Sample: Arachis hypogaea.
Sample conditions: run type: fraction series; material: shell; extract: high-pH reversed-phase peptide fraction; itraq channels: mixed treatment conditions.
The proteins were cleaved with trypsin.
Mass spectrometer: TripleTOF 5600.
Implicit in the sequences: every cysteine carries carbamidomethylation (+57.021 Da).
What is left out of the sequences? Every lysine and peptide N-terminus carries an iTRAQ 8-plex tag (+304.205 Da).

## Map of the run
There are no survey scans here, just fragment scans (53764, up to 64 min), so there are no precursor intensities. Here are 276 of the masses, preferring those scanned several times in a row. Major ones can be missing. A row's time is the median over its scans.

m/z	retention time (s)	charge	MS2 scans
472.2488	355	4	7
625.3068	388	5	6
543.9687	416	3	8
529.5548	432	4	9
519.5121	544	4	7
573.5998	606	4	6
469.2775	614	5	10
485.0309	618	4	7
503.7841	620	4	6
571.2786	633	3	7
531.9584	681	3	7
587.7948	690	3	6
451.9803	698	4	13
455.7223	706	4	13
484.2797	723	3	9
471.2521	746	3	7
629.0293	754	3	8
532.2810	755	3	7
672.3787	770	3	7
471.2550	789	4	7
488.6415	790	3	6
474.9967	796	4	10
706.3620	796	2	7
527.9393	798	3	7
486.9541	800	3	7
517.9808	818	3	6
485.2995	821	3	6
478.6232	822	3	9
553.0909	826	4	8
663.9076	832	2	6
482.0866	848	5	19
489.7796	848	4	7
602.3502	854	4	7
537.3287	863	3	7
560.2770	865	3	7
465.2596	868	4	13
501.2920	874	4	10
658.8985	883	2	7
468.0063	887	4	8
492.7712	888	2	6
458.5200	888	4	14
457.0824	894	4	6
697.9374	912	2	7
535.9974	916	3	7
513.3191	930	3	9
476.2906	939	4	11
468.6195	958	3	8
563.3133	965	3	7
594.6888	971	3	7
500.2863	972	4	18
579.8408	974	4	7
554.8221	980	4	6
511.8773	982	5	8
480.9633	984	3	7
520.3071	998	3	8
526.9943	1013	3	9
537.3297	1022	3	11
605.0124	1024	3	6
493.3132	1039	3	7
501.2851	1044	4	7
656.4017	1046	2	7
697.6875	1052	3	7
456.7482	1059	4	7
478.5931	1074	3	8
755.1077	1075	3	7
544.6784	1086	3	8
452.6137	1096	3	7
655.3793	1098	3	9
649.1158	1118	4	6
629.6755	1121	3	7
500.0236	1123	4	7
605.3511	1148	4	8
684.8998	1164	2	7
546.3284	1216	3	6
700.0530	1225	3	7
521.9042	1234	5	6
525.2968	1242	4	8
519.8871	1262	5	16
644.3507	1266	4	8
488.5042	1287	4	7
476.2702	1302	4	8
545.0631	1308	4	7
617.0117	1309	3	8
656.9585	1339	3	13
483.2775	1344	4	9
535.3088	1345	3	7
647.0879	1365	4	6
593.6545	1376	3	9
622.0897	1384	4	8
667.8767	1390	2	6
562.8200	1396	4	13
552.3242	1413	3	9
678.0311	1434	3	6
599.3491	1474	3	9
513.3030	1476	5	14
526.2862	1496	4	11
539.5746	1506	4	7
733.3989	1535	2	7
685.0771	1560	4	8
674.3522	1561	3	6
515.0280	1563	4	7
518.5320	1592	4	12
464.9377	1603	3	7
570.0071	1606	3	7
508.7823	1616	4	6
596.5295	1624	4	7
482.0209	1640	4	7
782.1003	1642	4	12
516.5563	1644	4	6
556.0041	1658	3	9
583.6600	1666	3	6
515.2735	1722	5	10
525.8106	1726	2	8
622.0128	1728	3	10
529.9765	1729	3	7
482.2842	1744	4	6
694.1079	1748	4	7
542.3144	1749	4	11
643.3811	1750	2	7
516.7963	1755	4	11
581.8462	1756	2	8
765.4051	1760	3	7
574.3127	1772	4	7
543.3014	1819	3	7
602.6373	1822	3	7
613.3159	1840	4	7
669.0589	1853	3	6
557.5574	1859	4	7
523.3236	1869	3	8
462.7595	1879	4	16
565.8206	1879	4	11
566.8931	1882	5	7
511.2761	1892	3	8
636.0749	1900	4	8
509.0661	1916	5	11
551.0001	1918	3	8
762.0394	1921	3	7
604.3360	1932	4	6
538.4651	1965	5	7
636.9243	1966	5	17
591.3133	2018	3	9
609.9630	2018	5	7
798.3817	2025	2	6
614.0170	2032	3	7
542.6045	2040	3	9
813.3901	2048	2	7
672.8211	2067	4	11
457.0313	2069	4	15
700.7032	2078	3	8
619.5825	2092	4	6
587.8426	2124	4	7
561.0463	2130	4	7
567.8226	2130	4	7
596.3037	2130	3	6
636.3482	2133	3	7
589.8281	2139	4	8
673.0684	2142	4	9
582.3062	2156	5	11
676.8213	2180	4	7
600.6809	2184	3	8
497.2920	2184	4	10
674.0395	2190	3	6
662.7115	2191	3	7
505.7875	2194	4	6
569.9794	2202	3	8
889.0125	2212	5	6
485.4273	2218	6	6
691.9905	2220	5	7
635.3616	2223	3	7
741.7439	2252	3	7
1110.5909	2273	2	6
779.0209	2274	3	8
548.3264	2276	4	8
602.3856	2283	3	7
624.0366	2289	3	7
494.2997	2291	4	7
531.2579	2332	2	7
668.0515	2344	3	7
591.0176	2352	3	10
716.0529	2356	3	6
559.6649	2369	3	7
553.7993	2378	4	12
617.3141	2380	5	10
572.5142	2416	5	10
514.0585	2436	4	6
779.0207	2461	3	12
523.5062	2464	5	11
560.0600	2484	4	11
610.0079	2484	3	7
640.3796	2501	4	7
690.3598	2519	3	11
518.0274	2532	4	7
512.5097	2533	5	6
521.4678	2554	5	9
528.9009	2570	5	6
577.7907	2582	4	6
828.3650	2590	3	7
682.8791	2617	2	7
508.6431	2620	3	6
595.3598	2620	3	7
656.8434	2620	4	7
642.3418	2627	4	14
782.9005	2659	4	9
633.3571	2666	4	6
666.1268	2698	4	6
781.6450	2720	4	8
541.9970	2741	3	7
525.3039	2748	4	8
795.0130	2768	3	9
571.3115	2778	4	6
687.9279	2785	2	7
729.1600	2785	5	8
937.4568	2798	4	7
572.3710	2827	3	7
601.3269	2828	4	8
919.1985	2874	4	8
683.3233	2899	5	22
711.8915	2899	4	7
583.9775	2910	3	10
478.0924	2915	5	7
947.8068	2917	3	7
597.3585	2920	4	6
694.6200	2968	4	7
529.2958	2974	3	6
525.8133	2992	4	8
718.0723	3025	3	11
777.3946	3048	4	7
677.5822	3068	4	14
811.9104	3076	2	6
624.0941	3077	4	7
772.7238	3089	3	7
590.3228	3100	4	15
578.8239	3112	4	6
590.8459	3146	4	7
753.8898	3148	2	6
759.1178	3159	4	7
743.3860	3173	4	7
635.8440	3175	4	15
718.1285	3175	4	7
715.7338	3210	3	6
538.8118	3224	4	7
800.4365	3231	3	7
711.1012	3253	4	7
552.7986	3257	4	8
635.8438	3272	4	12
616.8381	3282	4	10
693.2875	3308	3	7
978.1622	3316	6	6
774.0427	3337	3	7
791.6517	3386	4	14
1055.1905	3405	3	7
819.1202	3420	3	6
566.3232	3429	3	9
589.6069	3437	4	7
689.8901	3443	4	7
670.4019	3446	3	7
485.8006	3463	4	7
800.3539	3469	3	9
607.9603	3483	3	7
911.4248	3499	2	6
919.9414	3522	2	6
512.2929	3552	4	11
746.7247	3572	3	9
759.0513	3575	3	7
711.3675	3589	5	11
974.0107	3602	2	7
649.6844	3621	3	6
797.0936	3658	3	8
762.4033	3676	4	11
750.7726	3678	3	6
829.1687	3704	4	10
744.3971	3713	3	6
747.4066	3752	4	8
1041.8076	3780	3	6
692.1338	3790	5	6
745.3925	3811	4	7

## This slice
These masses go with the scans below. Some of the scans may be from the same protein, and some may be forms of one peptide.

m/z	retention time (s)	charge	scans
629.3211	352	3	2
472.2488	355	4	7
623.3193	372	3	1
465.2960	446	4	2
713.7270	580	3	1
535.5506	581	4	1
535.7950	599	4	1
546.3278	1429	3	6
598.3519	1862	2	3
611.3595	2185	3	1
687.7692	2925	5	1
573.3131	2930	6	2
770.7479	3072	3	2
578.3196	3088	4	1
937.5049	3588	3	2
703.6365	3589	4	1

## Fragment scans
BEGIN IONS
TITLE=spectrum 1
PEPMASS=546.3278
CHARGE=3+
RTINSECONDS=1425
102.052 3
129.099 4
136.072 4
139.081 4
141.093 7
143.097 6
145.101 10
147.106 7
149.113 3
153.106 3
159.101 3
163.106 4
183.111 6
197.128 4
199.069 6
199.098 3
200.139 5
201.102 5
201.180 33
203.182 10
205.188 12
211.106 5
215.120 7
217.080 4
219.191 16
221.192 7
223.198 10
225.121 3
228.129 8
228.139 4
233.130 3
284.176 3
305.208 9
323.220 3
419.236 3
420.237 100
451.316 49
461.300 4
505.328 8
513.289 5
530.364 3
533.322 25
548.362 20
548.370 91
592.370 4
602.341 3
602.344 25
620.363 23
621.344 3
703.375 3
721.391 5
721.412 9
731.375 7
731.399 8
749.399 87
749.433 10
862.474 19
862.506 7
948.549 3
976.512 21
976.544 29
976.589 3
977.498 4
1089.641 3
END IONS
Top hit: DISELNLPK - secure, 99%
Annotated peaks: 451.316 y1; 548.370 y2; 420.237 b1; 533.322 b2; 620.363 b3; 749.399 b4; 862.474 b5; 976.512 b6; 602.344 b3-H2O; 731.399 b4-H2O; 505.328 a2; 592.370 a3; 199.069 int SE-H2O; 217.080 int SE; 305.208 intact tag

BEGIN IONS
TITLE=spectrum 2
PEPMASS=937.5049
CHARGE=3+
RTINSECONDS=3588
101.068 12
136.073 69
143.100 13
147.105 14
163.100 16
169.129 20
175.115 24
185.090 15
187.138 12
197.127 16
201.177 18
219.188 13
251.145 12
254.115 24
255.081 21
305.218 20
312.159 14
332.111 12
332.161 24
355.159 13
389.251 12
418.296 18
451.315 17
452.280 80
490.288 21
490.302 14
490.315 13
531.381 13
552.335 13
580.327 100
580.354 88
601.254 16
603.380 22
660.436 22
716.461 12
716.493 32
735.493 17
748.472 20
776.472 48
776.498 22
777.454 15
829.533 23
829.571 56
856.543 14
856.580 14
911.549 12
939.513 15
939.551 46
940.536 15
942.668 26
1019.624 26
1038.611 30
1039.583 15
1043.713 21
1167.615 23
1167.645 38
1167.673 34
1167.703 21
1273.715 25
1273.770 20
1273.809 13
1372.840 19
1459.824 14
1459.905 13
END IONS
Top hit: FQPVYVEPSSVDDTILILTTLR - secure, 99%
Annotated peaks: 389.251 y3; 490.302 y4; 603.380 y5; 716.461 y6; 1273.715 y11; 1459.824 y13; 452.280 b1; 776.472 b4; 939.513 b5; 1038.611 b6; 1167.645 b7; 552.335 a2; 332.111 int DDT

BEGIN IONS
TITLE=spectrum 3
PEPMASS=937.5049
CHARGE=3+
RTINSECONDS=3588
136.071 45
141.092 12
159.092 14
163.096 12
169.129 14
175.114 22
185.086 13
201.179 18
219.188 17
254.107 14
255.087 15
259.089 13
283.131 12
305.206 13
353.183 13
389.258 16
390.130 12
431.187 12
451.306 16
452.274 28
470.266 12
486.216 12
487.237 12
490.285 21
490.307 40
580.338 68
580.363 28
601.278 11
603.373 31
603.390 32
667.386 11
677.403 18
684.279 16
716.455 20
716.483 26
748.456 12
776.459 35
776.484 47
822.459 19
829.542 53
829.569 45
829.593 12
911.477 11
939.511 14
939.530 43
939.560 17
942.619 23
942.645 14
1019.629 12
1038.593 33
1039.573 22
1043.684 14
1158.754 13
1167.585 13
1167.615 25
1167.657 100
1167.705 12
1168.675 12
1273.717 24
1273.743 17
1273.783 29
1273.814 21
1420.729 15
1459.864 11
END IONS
The same precursor as scan 2 and at about the same time. The peaks in common include that scan's b4, b5, b6, y3, y4, y5, y6 and y11.
Top hit: FQPVYVEPSSVDDTILILTTLR - secure, 99%
Annotated peaks: 389.258 y3; 490.307 y4; 603.390 y5; 716.455 y6; 829.542 y7; 942.645 y8; 1043.684 y9; 1273.743 y11; 1459.864 y13; 822.459 y15 2+; 452.274 b1; 580.338 b2; 677.403 b3; 776.459 b4; 939.530 b5; 1038.593 b6; 1167.615 b7; 1420.729 b10-H2O

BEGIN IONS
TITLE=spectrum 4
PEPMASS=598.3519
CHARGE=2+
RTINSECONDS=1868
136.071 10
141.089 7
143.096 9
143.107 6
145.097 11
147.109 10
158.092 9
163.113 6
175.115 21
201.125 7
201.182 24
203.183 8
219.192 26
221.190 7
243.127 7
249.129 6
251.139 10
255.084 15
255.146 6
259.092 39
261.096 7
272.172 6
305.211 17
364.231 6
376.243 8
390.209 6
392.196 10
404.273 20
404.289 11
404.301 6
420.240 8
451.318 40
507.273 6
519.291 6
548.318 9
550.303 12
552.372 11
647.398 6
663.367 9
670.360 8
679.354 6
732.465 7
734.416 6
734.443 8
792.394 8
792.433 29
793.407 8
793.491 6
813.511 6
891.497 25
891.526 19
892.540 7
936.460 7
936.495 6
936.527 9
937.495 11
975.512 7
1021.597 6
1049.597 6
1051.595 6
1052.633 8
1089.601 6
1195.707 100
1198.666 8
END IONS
Top hit: VIEFVER - probable, 90%
Annotated peaks: 550.303 y4; 679.354 y5; 792.433 y6; 404.289 b1; 793.491 b4; 892.540 b5; 1021.597 b6; 158.092 y1-NH3; 1195.707 precursor

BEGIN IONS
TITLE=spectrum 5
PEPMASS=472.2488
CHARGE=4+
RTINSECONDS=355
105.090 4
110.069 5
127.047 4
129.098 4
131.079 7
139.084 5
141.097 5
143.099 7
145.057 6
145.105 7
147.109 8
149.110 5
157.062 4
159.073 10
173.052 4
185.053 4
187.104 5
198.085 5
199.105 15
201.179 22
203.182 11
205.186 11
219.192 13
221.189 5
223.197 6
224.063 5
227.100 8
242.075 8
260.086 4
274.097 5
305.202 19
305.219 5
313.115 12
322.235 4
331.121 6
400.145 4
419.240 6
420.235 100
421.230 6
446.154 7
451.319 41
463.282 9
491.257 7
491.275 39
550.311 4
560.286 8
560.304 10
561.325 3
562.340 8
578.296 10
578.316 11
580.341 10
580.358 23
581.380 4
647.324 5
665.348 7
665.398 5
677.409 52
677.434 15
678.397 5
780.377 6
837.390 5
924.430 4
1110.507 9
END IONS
Top hit: DASSN[Deamidated]GSADVPEK - probable, 85% / DASSNGSADVPEK with an M+1 precursor - outside chance, 5%
The 1 Da shift has two readings: isotope or deamidation.
Annotated peaks (best match): 451.319 y1; 580.358 y2; 677.409 y3; 420.235 b1; 491.275 b2; 578.316 b3; 665.348 b4; 780.377 b5; 837.390 b6; 924.430 b7; 1110.507 b9; 562.340 y2-H2O; 560.304 b3-H2O; 647.324 b4-H2O; 463.282 a2; 550.311 a3; 260.086 int SN[Deamidated]G

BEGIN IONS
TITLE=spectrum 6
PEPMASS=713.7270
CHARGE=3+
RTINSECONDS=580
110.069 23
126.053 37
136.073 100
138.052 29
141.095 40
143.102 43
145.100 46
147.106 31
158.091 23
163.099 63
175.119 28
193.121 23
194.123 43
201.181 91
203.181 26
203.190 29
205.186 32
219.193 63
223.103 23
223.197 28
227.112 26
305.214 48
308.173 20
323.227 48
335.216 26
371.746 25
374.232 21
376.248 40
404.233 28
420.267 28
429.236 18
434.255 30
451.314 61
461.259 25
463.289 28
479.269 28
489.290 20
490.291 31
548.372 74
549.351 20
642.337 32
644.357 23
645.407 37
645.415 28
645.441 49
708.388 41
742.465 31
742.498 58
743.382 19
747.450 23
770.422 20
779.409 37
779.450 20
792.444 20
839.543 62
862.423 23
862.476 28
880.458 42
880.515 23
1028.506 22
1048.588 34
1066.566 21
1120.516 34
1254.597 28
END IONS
Top hit: ASSTGATVSYAPPPPK - secure, 99%
Annotated peaks: 451.314 y1; 548.372 y2; 645.415 y3; 742.465 y4; 371.746 y4 2+; 839.543 y5; 420.267 y5 2+; 376.248 b1; 463.289 b2; 708.388 b5; 779.409 b6; 880.458 b7; 1066.566 b9; 136.073 imm(Y); 305.214 intact tag

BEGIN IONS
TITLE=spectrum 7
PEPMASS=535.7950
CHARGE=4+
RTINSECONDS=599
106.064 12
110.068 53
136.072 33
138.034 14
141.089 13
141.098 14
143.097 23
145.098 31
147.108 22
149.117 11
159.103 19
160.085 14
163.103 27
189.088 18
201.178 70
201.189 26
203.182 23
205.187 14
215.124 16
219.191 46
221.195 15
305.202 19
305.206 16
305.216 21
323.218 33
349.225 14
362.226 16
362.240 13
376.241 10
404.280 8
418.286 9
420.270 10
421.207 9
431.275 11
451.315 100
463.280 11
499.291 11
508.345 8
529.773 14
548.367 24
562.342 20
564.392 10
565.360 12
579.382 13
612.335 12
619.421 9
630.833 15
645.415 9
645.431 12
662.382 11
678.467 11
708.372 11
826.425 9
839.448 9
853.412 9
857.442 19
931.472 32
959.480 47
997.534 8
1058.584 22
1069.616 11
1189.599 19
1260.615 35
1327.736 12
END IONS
Top hit: ASSTGATVSYAPPPPK with an M+1 precursor - uncertain, 60% / another sequence or form - uncertain, 40%
Annotated peaks: 451.315 y1; 548.367 y2; 645.431 y3; 323.218 y3 2+; 420.270 y5 2+; 463.280 b2; 708.372 b5

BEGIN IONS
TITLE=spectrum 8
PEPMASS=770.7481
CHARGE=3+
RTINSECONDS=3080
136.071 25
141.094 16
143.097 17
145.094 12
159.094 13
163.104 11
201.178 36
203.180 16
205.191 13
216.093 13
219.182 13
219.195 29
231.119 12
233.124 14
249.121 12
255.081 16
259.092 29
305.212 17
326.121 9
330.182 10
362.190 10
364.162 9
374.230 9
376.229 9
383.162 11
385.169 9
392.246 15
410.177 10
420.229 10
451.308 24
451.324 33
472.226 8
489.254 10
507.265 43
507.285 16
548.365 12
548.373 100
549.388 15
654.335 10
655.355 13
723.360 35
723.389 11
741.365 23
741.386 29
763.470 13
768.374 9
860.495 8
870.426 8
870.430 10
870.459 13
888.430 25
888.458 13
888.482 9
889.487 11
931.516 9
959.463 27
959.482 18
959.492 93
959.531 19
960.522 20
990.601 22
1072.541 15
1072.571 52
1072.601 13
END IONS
Top hit: SDFSFALFTGGLTNPK - secure, 99%
Annotated peaks: 451.324 y1; 548.373 y2; 763.470 y4; 990.601 y7; 392.246 b1; 507.265 b2; 654.335 b3; 741.365 b4; 888.430 b5; 959.482 b6; 1072.571 b7; 489.254 b2-H2O; 723.360 b4-H2O; 870.430 b5-H2O; 305.212 intact tag

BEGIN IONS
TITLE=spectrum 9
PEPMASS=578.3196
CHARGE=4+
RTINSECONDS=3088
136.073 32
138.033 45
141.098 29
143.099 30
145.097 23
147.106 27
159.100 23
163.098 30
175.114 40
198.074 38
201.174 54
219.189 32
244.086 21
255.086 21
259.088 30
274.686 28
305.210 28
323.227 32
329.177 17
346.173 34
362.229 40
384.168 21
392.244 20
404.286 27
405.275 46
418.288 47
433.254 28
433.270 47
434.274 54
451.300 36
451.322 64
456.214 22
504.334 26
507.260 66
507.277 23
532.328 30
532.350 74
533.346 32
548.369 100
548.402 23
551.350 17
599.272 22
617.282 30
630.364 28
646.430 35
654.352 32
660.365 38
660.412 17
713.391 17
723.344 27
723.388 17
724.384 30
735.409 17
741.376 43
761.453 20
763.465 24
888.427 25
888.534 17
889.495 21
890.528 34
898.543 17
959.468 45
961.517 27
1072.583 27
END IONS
Same neutral mass as scan 8, at another charge and at about the same time. The peaks in common include scan 8's b1, b2, b4, b5, b6, y1, y2 and y4.
Top hit: SDFSFALFTGGLTNPK - secure, 99%
Annotated peaks: 451.322 y1; 548.369 y2; 274.686 y2 2+; 763.465 y4; 392.244 b1; 507.277 b2; 654.352 b3; 741.376 b4; 888.427 b5; 959.468 b6

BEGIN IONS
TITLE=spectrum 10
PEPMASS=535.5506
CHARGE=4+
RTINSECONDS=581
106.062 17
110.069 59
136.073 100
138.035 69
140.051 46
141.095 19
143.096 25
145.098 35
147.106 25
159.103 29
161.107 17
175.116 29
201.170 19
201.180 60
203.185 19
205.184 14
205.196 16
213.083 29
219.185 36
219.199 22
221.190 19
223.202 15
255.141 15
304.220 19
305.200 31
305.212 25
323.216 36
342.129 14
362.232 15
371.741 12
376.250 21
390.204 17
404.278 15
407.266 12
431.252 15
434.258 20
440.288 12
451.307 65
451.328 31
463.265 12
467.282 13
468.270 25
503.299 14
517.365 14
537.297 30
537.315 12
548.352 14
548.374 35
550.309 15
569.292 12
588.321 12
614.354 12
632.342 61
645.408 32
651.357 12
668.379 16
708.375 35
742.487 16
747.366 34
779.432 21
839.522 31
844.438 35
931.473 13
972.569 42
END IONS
Same neutral mass as scan 6, in a different charge state and at about the same time. Shared peaks include scan 6's b1, b5, y2 and y4 2+.
Top hit: ASSTGATVSYAPPPPK - secure, 99%
Annotated peaks: 548.374 y2; 323.216 y3 2+; 742.487 y4; 371.741 y4 2+; 839.522 y5; 537.315 y7 2+; 376.250 b1; 550.309 b3; 651.357 b4; 708.375 b5; 779.432 b6; 136.073 imm(Y); 305.212 intact tag

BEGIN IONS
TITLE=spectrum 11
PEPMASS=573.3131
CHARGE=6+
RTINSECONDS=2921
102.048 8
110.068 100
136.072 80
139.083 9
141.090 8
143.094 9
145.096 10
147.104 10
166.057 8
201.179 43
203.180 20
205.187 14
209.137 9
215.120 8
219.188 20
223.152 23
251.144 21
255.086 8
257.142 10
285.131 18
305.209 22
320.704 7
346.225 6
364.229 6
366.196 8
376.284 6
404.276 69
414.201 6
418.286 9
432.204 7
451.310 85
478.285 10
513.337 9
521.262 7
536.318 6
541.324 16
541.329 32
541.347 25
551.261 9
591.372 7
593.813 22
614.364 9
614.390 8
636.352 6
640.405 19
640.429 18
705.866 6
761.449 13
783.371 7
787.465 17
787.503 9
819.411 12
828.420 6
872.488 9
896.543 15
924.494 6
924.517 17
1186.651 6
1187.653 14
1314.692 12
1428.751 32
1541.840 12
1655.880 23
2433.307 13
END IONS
Top hit: VHVFHFDQNLNLLHIGNEIEFYK - secure, 99%
Annotated peaks: 451.310 y1; 614.390 y2; 761.449 y3; 404.276 b1; 541.347 b2; 640.405 b3; 320.704 b3 2+; 787.465 b4; 924.517 b5; 1186.651 b7; 593.813 b7 2+; 1314.692 b8; 1428.751 b9; 1541.840 b10; 1655.880 b11; 828.420 b11 2+; 872.488 y4-H2O; 705.866 b9-H2O 2+; 376.284 a1; 513.337 a2; 896.543 a5; 432.204 int FHF; 521.262 int HVFH; 305.209 intact tag

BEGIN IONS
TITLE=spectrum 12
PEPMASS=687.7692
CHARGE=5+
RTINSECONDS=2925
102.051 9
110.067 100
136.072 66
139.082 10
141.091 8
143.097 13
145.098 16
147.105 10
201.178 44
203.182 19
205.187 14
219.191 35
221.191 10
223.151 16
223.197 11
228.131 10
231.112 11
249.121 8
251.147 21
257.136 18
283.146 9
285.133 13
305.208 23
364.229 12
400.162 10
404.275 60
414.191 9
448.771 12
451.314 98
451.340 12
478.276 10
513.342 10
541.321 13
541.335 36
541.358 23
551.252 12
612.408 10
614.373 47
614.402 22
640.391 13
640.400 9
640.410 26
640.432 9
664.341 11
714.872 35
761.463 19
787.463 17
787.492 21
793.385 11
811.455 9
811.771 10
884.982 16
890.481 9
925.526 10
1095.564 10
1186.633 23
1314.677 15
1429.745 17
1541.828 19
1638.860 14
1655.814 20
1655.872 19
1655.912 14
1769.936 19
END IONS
Same neutral mass as scan 11, in a different charge state and at about the same time. Shared peaks include scan 11's b3, b4, b7, b8, b10, b11, y1 and y3.
Top hit: VHVFHFDQNLNLLHIGNEIEFYK - secure, 99%
Annotated peaks: 451.314 y1; 614.373 y2; 761.463 y3; 890.481 y4; 404.275 b1; 541.335 b2; 640.410 b3; 787.463 b4; 1186.633 b7; 1314.677 b8; 714.872 b9 2+; 1541.828 b10; 1655.872 b11; 884.982 b12 2+; 1638.860 b11-NH3; 513.342 a2; 612.408 a3; 400.162 int HFD; 478.276 int NLLH

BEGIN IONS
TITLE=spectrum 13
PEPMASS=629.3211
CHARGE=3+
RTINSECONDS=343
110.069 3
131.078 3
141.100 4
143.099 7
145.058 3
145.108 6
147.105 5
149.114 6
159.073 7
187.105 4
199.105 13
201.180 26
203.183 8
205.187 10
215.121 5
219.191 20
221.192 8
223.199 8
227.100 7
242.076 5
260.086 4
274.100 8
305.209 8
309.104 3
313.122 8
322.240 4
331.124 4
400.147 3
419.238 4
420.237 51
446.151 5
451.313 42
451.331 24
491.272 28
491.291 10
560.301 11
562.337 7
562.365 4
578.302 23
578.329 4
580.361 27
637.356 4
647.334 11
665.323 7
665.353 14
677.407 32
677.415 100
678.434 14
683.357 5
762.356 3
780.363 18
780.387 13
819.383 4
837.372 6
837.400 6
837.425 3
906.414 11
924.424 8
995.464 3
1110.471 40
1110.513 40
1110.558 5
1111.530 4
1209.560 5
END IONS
Same neutral mass as scan 5, at another charge and at about the same time. Shared peaks include scan 5's b3, b4, b5, b6, b7, y1, y2 and y3.
Top hit: DASSN[Deamidated]GSADVPEK - secure, 99%
Annotated peaks: 451.313 y1; 580.361 y2; 677.415 y3; 420.237 b1; 491.272 b2; 578.302 b3; 665.353 b4; 780.363 b5; 837.400 b6; 924.424 b7; 995.464 b8; 1110.471 b9; 1209.560 b10; 560.301 b3-H2O; 647.334 b4-H2O; 762.356 b5-H2O; 819.383 b6-H2O; 906.414 b7-H2O; 242.076 int SN[Deamidated]G-H2O; 260.086 int SN[Deamidated]G; 331.124 int N[Deamidated]GSA

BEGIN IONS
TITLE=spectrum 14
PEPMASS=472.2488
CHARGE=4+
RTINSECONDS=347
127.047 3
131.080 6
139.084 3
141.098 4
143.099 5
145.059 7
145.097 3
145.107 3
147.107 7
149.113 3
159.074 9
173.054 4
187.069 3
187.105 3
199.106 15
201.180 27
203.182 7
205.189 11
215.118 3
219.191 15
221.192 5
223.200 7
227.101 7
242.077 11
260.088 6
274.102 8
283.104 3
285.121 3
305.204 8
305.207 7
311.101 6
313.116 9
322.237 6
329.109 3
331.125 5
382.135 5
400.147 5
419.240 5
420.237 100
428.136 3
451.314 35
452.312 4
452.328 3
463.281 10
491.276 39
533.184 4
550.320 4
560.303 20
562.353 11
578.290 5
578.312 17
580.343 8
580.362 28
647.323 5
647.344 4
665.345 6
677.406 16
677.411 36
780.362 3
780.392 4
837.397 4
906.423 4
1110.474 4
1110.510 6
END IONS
Same precursor as scan 5 and at about the same time. Shared peaks include that scan's b2, b3, b4, b5, b6, y1, y2 and y3.
Top hit: DASSN[Deamidated]GSADVPEK - probable, 85% / another sequence or form - outside chance, 15%
Annotated peaks: 451.314 y1; 580.362 y2; 677.411 y3; 420.237 b1; 491.276 b2; 578.312 b3; 665.345 b4; 780.362 b5; 837.397 b6; 1110.474 b9; 562.353 y2-H2O; 560.303 b3-H2O; 647.323 b4-H2O; 906.423 b7-H2O; 463.281 a2; 550.320 a3; 131.080 int AS-CO; 145.059 int GS; 159.074 int AS; 173.054 int N[Deamidated]G; 187.069 int AD; 199.106 int PE-CO; 227.101 int PE; 242.077 int SN[Deamidated]G-H2O; 260.088 int SN[Deamidated]G; 274.102 int SAD; 331.125 int N[Deamidated]GSA

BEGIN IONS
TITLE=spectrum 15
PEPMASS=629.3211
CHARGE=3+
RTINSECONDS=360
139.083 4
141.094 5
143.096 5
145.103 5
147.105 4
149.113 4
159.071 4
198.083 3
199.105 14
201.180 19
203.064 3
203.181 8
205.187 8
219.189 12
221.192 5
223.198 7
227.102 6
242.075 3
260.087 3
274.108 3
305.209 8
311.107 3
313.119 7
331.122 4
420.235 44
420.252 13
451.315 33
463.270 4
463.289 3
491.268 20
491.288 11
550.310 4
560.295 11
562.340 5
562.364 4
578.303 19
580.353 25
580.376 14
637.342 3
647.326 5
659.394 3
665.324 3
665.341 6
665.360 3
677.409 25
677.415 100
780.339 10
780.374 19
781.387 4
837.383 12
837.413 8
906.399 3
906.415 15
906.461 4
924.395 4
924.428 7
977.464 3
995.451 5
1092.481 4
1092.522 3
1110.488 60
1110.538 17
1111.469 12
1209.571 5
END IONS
Same precursor as scan 13 and at about the same time. The peaks in common include that scan's b6, b7, b8, b9, b10, y1, y2 and y3.
Top hit: DASSN[Deamidated]GSADVPEK - secure, 99%
Annotated peaks: 451.315 y1; 580.353 y2; 677.415 y3; 420.235 b1; 491.268 b2; 578.303 b3; 665.341 b4; 780.374 b5; 837.383 b6; 924.428 b7; 995.451 b8; 1110.488 b9; 1209.571 b10; 562.340 y2-H2O; 659.394 y3-H2O; 560.295 b3-H2O; 647.326 b4-H2O; 906.415 b7-H2O; 977.464 b8-H2O; 1092.481 b9-H2O; 463.289 a2; 550.310 a3; 637.342 a4; 199.105 int PE-CO; 203.064 int SN[Deamidated]; 227.102 int PE; 242.075 int SN[Deamidated]G-H2O; 260.087 int SN[Deamidated]G; 331.122 int N[Deamidated]GSA; 305.209 intact tag

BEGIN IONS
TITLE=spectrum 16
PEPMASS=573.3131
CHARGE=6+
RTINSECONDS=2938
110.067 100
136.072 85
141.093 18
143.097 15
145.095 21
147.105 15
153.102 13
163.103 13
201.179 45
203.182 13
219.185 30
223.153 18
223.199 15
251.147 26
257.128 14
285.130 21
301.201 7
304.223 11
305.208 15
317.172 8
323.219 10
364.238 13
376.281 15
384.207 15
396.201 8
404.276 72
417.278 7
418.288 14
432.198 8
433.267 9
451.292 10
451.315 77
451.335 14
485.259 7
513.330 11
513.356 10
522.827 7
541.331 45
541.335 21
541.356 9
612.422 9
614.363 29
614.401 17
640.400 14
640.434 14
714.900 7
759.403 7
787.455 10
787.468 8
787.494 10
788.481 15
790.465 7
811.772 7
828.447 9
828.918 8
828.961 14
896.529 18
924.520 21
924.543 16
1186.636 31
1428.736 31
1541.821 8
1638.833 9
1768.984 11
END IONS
The same precursor as scan 11 and at about the same time. Shared peaks include that scan's b1, b2, b3, b4, b7, b9, b10 and y1.
Top hit: VHVFHFDQNLNLLHIGNEIEFYK - probable, 90%
Annotated peaks: 451.315 y1; 404.276 b1; 541.335 b2; 640.400 b3; 787.468 b4; 924.543 b5; 1186.636 b7; 1428.736 b9; 1541.821 b10; 828.447 b11 2+; 1638.833 b11-NH3; 376.281 a1; 612.422 a3

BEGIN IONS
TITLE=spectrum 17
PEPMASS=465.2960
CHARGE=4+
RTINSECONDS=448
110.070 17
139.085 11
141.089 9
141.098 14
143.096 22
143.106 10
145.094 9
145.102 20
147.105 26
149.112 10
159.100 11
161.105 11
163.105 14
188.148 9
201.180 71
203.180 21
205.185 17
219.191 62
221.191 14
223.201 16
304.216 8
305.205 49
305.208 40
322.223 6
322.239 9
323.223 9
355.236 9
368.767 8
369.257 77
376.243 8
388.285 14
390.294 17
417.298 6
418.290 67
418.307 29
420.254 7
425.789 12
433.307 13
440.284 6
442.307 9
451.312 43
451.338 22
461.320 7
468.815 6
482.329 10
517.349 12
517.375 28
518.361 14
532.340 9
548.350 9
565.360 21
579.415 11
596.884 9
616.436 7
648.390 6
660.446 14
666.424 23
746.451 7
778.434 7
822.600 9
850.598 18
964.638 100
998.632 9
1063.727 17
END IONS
Top hit: KLNVETNK - secure, 99%
Annotated peaks: 451.312 y1; 565.360 y2; 369.257 b1 2+; 850.598 b2; 964.638 b3; 1063.727 b4; 596.884 b5 2+; 433.307 y1-H2O; 648.390 y3-H2O; 778.434 y4-NH3; 822.600 a2

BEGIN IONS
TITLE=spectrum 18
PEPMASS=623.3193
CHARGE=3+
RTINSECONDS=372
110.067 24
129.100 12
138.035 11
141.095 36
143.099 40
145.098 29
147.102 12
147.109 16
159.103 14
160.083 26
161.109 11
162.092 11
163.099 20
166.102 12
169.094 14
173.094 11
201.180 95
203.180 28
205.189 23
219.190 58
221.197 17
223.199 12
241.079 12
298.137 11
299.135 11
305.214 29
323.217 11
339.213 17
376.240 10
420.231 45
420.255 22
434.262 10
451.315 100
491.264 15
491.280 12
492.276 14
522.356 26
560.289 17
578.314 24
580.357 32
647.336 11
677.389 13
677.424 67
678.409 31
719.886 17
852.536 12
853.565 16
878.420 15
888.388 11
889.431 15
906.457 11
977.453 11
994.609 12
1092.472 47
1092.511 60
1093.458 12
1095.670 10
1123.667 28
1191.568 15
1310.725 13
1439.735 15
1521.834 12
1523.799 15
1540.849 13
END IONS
Relative to scan 13, this peptide measures about 18.01 Da lighter. Recurring here: that scan's b1, b2, b3, y1, y2 and y3. Moved by the same mass: scan 13's b8 to 977.453, b9 to 1092.472, b10 to 1191.568.
Top hit: DASSN[Ammonia-loss]GSADVPEK - favoured, 70% / another sequence or form - outside chance, 30%
Annotated peaks: 451.315 y1; 580.357 y2; 677.424 y3; 339.213 y3 2+; 420.231 b1; 491.280 b2; 578.314 b3; 977.453 b8; 1092.472 b9; 1191.568 b10; 560.289 b3-H2O; 647.336 b4-H2O; 888.388 b7-H2O; 305.214 intact tag

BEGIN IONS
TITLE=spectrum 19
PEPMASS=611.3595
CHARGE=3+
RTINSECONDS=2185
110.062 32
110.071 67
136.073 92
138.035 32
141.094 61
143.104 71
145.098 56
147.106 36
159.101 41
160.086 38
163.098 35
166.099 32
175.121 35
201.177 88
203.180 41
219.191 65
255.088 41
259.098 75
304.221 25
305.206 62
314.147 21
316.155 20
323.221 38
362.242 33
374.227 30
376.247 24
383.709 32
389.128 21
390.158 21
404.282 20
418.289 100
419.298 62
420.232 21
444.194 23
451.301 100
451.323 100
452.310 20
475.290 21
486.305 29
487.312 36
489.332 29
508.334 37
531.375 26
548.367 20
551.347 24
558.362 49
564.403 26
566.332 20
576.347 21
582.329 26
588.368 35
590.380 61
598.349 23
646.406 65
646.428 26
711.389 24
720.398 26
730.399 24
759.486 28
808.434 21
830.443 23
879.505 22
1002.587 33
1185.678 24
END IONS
Top hit: LLDLENELHK - secure, 99%
Annotated peaks: 451.323 y1; 588.368 y2; 418.289 b1; 531.375 b2; 646.406 b3; 759.486 b4; 1002.587 b6; 110.071 imm(H)

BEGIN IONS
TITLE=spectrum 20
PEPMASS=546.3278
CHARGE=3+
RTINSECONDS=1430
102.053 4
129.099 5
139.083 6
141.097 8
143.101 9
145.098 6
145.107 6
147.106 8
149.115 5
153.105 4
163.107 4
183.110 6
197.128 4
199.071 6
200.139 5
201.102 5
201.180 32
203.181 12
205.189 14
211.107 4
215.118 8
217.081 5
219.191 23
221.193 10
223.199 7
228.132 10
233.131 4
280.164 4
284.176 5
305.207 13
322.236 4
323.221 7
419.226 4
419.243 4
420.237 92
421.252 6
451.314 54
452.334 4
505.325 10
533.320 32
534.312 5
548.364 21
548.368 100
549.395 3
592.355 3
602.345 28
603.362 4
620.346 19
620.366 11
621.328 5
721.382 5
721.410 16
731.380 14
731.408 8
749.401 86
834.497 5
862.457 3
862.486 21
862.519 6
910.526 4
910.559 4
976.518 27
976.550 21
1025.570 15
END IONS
Same precursor as scan 1 and at about the same time. Shared peaks include that scan's b1, b2, b4, b6, y1 and y2.
Top hit: DISELNLPK - secure, 99%
Annotated peaks: 451.314 y1; 548.368 y2; 420.237 b1; 533.320 b2; 620.346 b3; 749.401 b4; 976.518 b6; 602.345 b3-H2O; 731.380 b4-H2O; 505.325 a2; 592.355 a3; 199.071 int SE-H2O; 200.139 int LN-CO; 217.081 int SE; 228.132 int LN

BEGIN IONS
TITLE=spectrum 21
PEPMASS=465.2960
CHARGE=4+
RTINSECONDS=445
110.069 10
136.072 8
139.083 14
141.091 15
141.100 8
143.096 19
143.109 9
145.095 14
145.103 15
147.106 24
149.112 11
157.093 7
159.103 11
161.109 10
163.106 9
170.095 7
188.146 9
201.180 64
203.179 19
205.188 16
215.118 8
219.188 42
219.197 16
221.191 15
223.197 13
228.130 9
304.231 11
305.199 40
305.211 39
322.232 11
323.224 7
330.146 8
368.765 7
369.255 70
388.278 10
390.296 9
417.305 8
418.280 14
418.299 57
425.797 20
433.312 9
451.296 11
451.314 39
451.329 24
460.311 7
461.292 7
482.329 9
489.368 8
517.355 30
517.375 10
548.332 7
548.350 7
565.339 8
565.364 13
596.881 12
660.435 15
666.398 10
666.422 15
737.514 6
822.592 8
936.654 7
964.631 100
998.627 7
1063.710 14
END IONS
The same precursor as scan 17 and at about the same time. Shared peaks include scan 17's b1 2+, b3, b4, b5 2+, y1 and y2.
Top hit: KLNVETNK - secure, 99%
Annotated peaks: 451.314 y1; 565.364 y2; 666.398 y3; 737.514 b1; 369.255 b1 2+; 425.797 b2 2+; 964.631 b3; 1063.710 b4; 596.881 b5 2+; 548.332 y2-NH3; 822.592 a2; 936.654 a3; 305.211 intact tag

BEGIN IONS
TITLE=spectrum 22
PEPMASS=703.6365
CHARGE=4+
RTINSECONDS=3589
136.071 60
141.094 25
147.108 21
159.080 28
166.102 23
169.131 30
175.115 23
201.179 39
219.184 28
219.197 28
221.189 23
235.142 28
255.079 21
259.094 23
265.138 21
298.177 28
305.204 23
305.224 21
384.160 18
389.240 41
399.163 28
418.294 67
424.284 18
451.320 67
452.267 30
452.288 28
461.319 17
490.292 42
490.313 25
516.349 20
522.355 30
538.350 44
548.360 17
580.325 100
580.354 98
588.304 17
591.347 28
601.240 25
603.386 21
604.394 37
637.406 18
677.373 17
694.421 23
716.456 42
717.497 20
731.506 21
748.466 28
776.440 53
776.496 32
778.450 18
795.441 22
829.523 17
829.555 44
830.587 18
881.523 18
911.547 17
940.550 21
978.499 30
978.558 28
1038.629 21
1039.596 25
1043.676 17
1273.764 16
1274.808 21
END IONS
Top hit: FQPVYVEPSSVDDTILILTTLR with an M+1 precursor - favoured, 80% / another sequence or form - outside chance, 20%
Annotated peaks: 490.292 y4; 603.386 y5; 716.456 y6; 829.555 y7; 1043.676 y9; 522.355 y9 2+; 1273.764 y11; 452.288 b1; 580.354 b2; 424.284 a1; 604.394 y5 isotope

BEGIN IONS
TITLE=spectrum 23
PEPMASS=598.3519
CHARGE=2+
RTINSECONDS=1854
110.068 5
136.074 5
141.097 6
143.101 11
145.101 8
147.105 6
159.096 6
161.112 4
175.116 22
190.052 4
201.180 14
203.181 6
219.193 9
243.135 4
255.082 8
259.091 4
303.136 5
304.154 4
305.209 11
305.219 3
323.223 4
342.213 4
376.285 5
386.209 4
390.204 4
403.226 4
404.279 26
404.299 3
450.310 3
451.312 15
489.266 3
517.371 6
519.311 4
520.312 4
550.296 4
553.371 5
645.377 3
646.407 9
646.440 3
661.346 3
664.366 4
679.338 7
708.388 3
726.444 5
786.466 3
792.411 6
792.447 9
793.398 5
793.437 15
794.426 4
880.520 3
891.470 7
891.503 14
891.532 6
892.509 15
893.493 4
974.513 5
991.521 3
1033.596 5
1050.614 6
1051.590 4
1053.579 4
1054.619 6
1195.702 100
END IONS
The same precursor as scan 4 and at about the same time. Recurring here: scan 4's b1, y4 and y5.
Top hit: VIEFVER - probable, 95%
Annotated peaks: 175.116 y1; 403.226 y3; 550.296 y4; 679.338 y5; 792.411 y6; 404.279 b1; 517.371 b2; 646.407 b3; 386.209 y3-NH3; 376.285 a1; 305.209 intact tag

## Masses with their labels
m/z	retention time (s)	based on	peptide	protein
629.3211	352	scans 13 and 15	DASSN[Deamidated]GSADVPEK	Clathrin light chain (A0A444WYA2)
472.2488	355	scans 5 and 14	DASSN[Deamidated]GSADVPEK	Clathrin light chain (A0A444WYA2)
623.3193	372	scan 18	DASSN[Ammonia-loss]GSADVPEK (uncertain)	Clathrin light chain (A0A444WYA2), if the peptide is right
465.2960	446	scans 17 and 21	KLNVETNK	Clathrin light chain (A0A444WYA2)
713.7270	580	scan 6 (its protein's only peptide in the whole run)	ASSTGATVSYAPPPPK	C2 domain-containing protein (A0A445DIH3) (rests on one peptide)
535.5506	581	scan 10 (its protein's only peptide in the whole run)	ASSTGATVSYAPPPPK	C2 domain-containing protein (A0A445DIH3) (rests on one peptide)
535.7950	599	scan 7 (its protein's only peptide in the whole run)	ASSTGATVSYAPPPPK with an M+1 precursor (uncertain)	C2 domain-containing protein (A0A445DIH3), if the peptide is right (rests on one peptide)
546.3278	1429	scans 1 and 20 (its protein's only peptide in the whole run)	DISELNLPK	UBC core domain-containing protein (A0A444Z9T6) (rests on one peptide)
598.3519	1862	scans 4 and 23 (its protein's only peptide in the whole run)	VIEFVER	Uncharacterized protein (A0A445B242) (rests on one peptide)
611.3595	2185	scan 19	LLDLENELHK	Jacalin-type lectin domain-containing protein (A0A444ZPU9)
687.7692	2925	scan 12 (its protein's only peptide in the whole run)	VHVFHFDQNLNLLHIGNEIEFYK	Apyrase (A0A444YRM2) (rests on one peptide)
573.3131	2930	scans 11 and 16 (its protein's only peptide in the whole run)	VHVFHFDQNLNLLHIGNEIEFYK	Apyrase (A0A444YRM2) (rests on one peptide)
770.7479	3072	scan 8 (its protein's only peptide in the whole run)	SDFSFALFTGGLTNPK	Purple acid phosphatase (A0A444ZV18) (rests on one peptide)
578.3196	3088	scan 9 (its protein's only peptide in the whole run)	SDFSFALFTGGLTNPK	Purple acid phosphatase (A0A444ZV18) (rests on one peptide)
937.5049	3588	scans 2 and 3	FQPVYVEPSSVDDTILILTTLR	Jacalin-type lectin domain-containing protein (A0A444ZPU9)
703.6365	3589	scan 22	FQPVYVEPSSVDDTILILTTLR with an M+1 precursor (uncertain)	Jacalin-type lectin domain-containing protein (A0A444ZPU9), if the peptide is right

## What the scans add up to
- Scans 2, 3 and 19: 2 peptides of Jacalin-type lectin domain-containing protein (Ahy_B04g073188, A0A444ZPU9). These scans cover residues 365-386 and 592-601 of its 903 residues. Scan 22 may belong here too.
- Scans 5, 13, 14, 15, 17 and 21: 2 peptides of Clathrin light chain (Ahy_B10g101024, A0A444WYA2). These scans cover residues 186-193 and 319-331 of its 342 residues. Scan 18 may belong here too.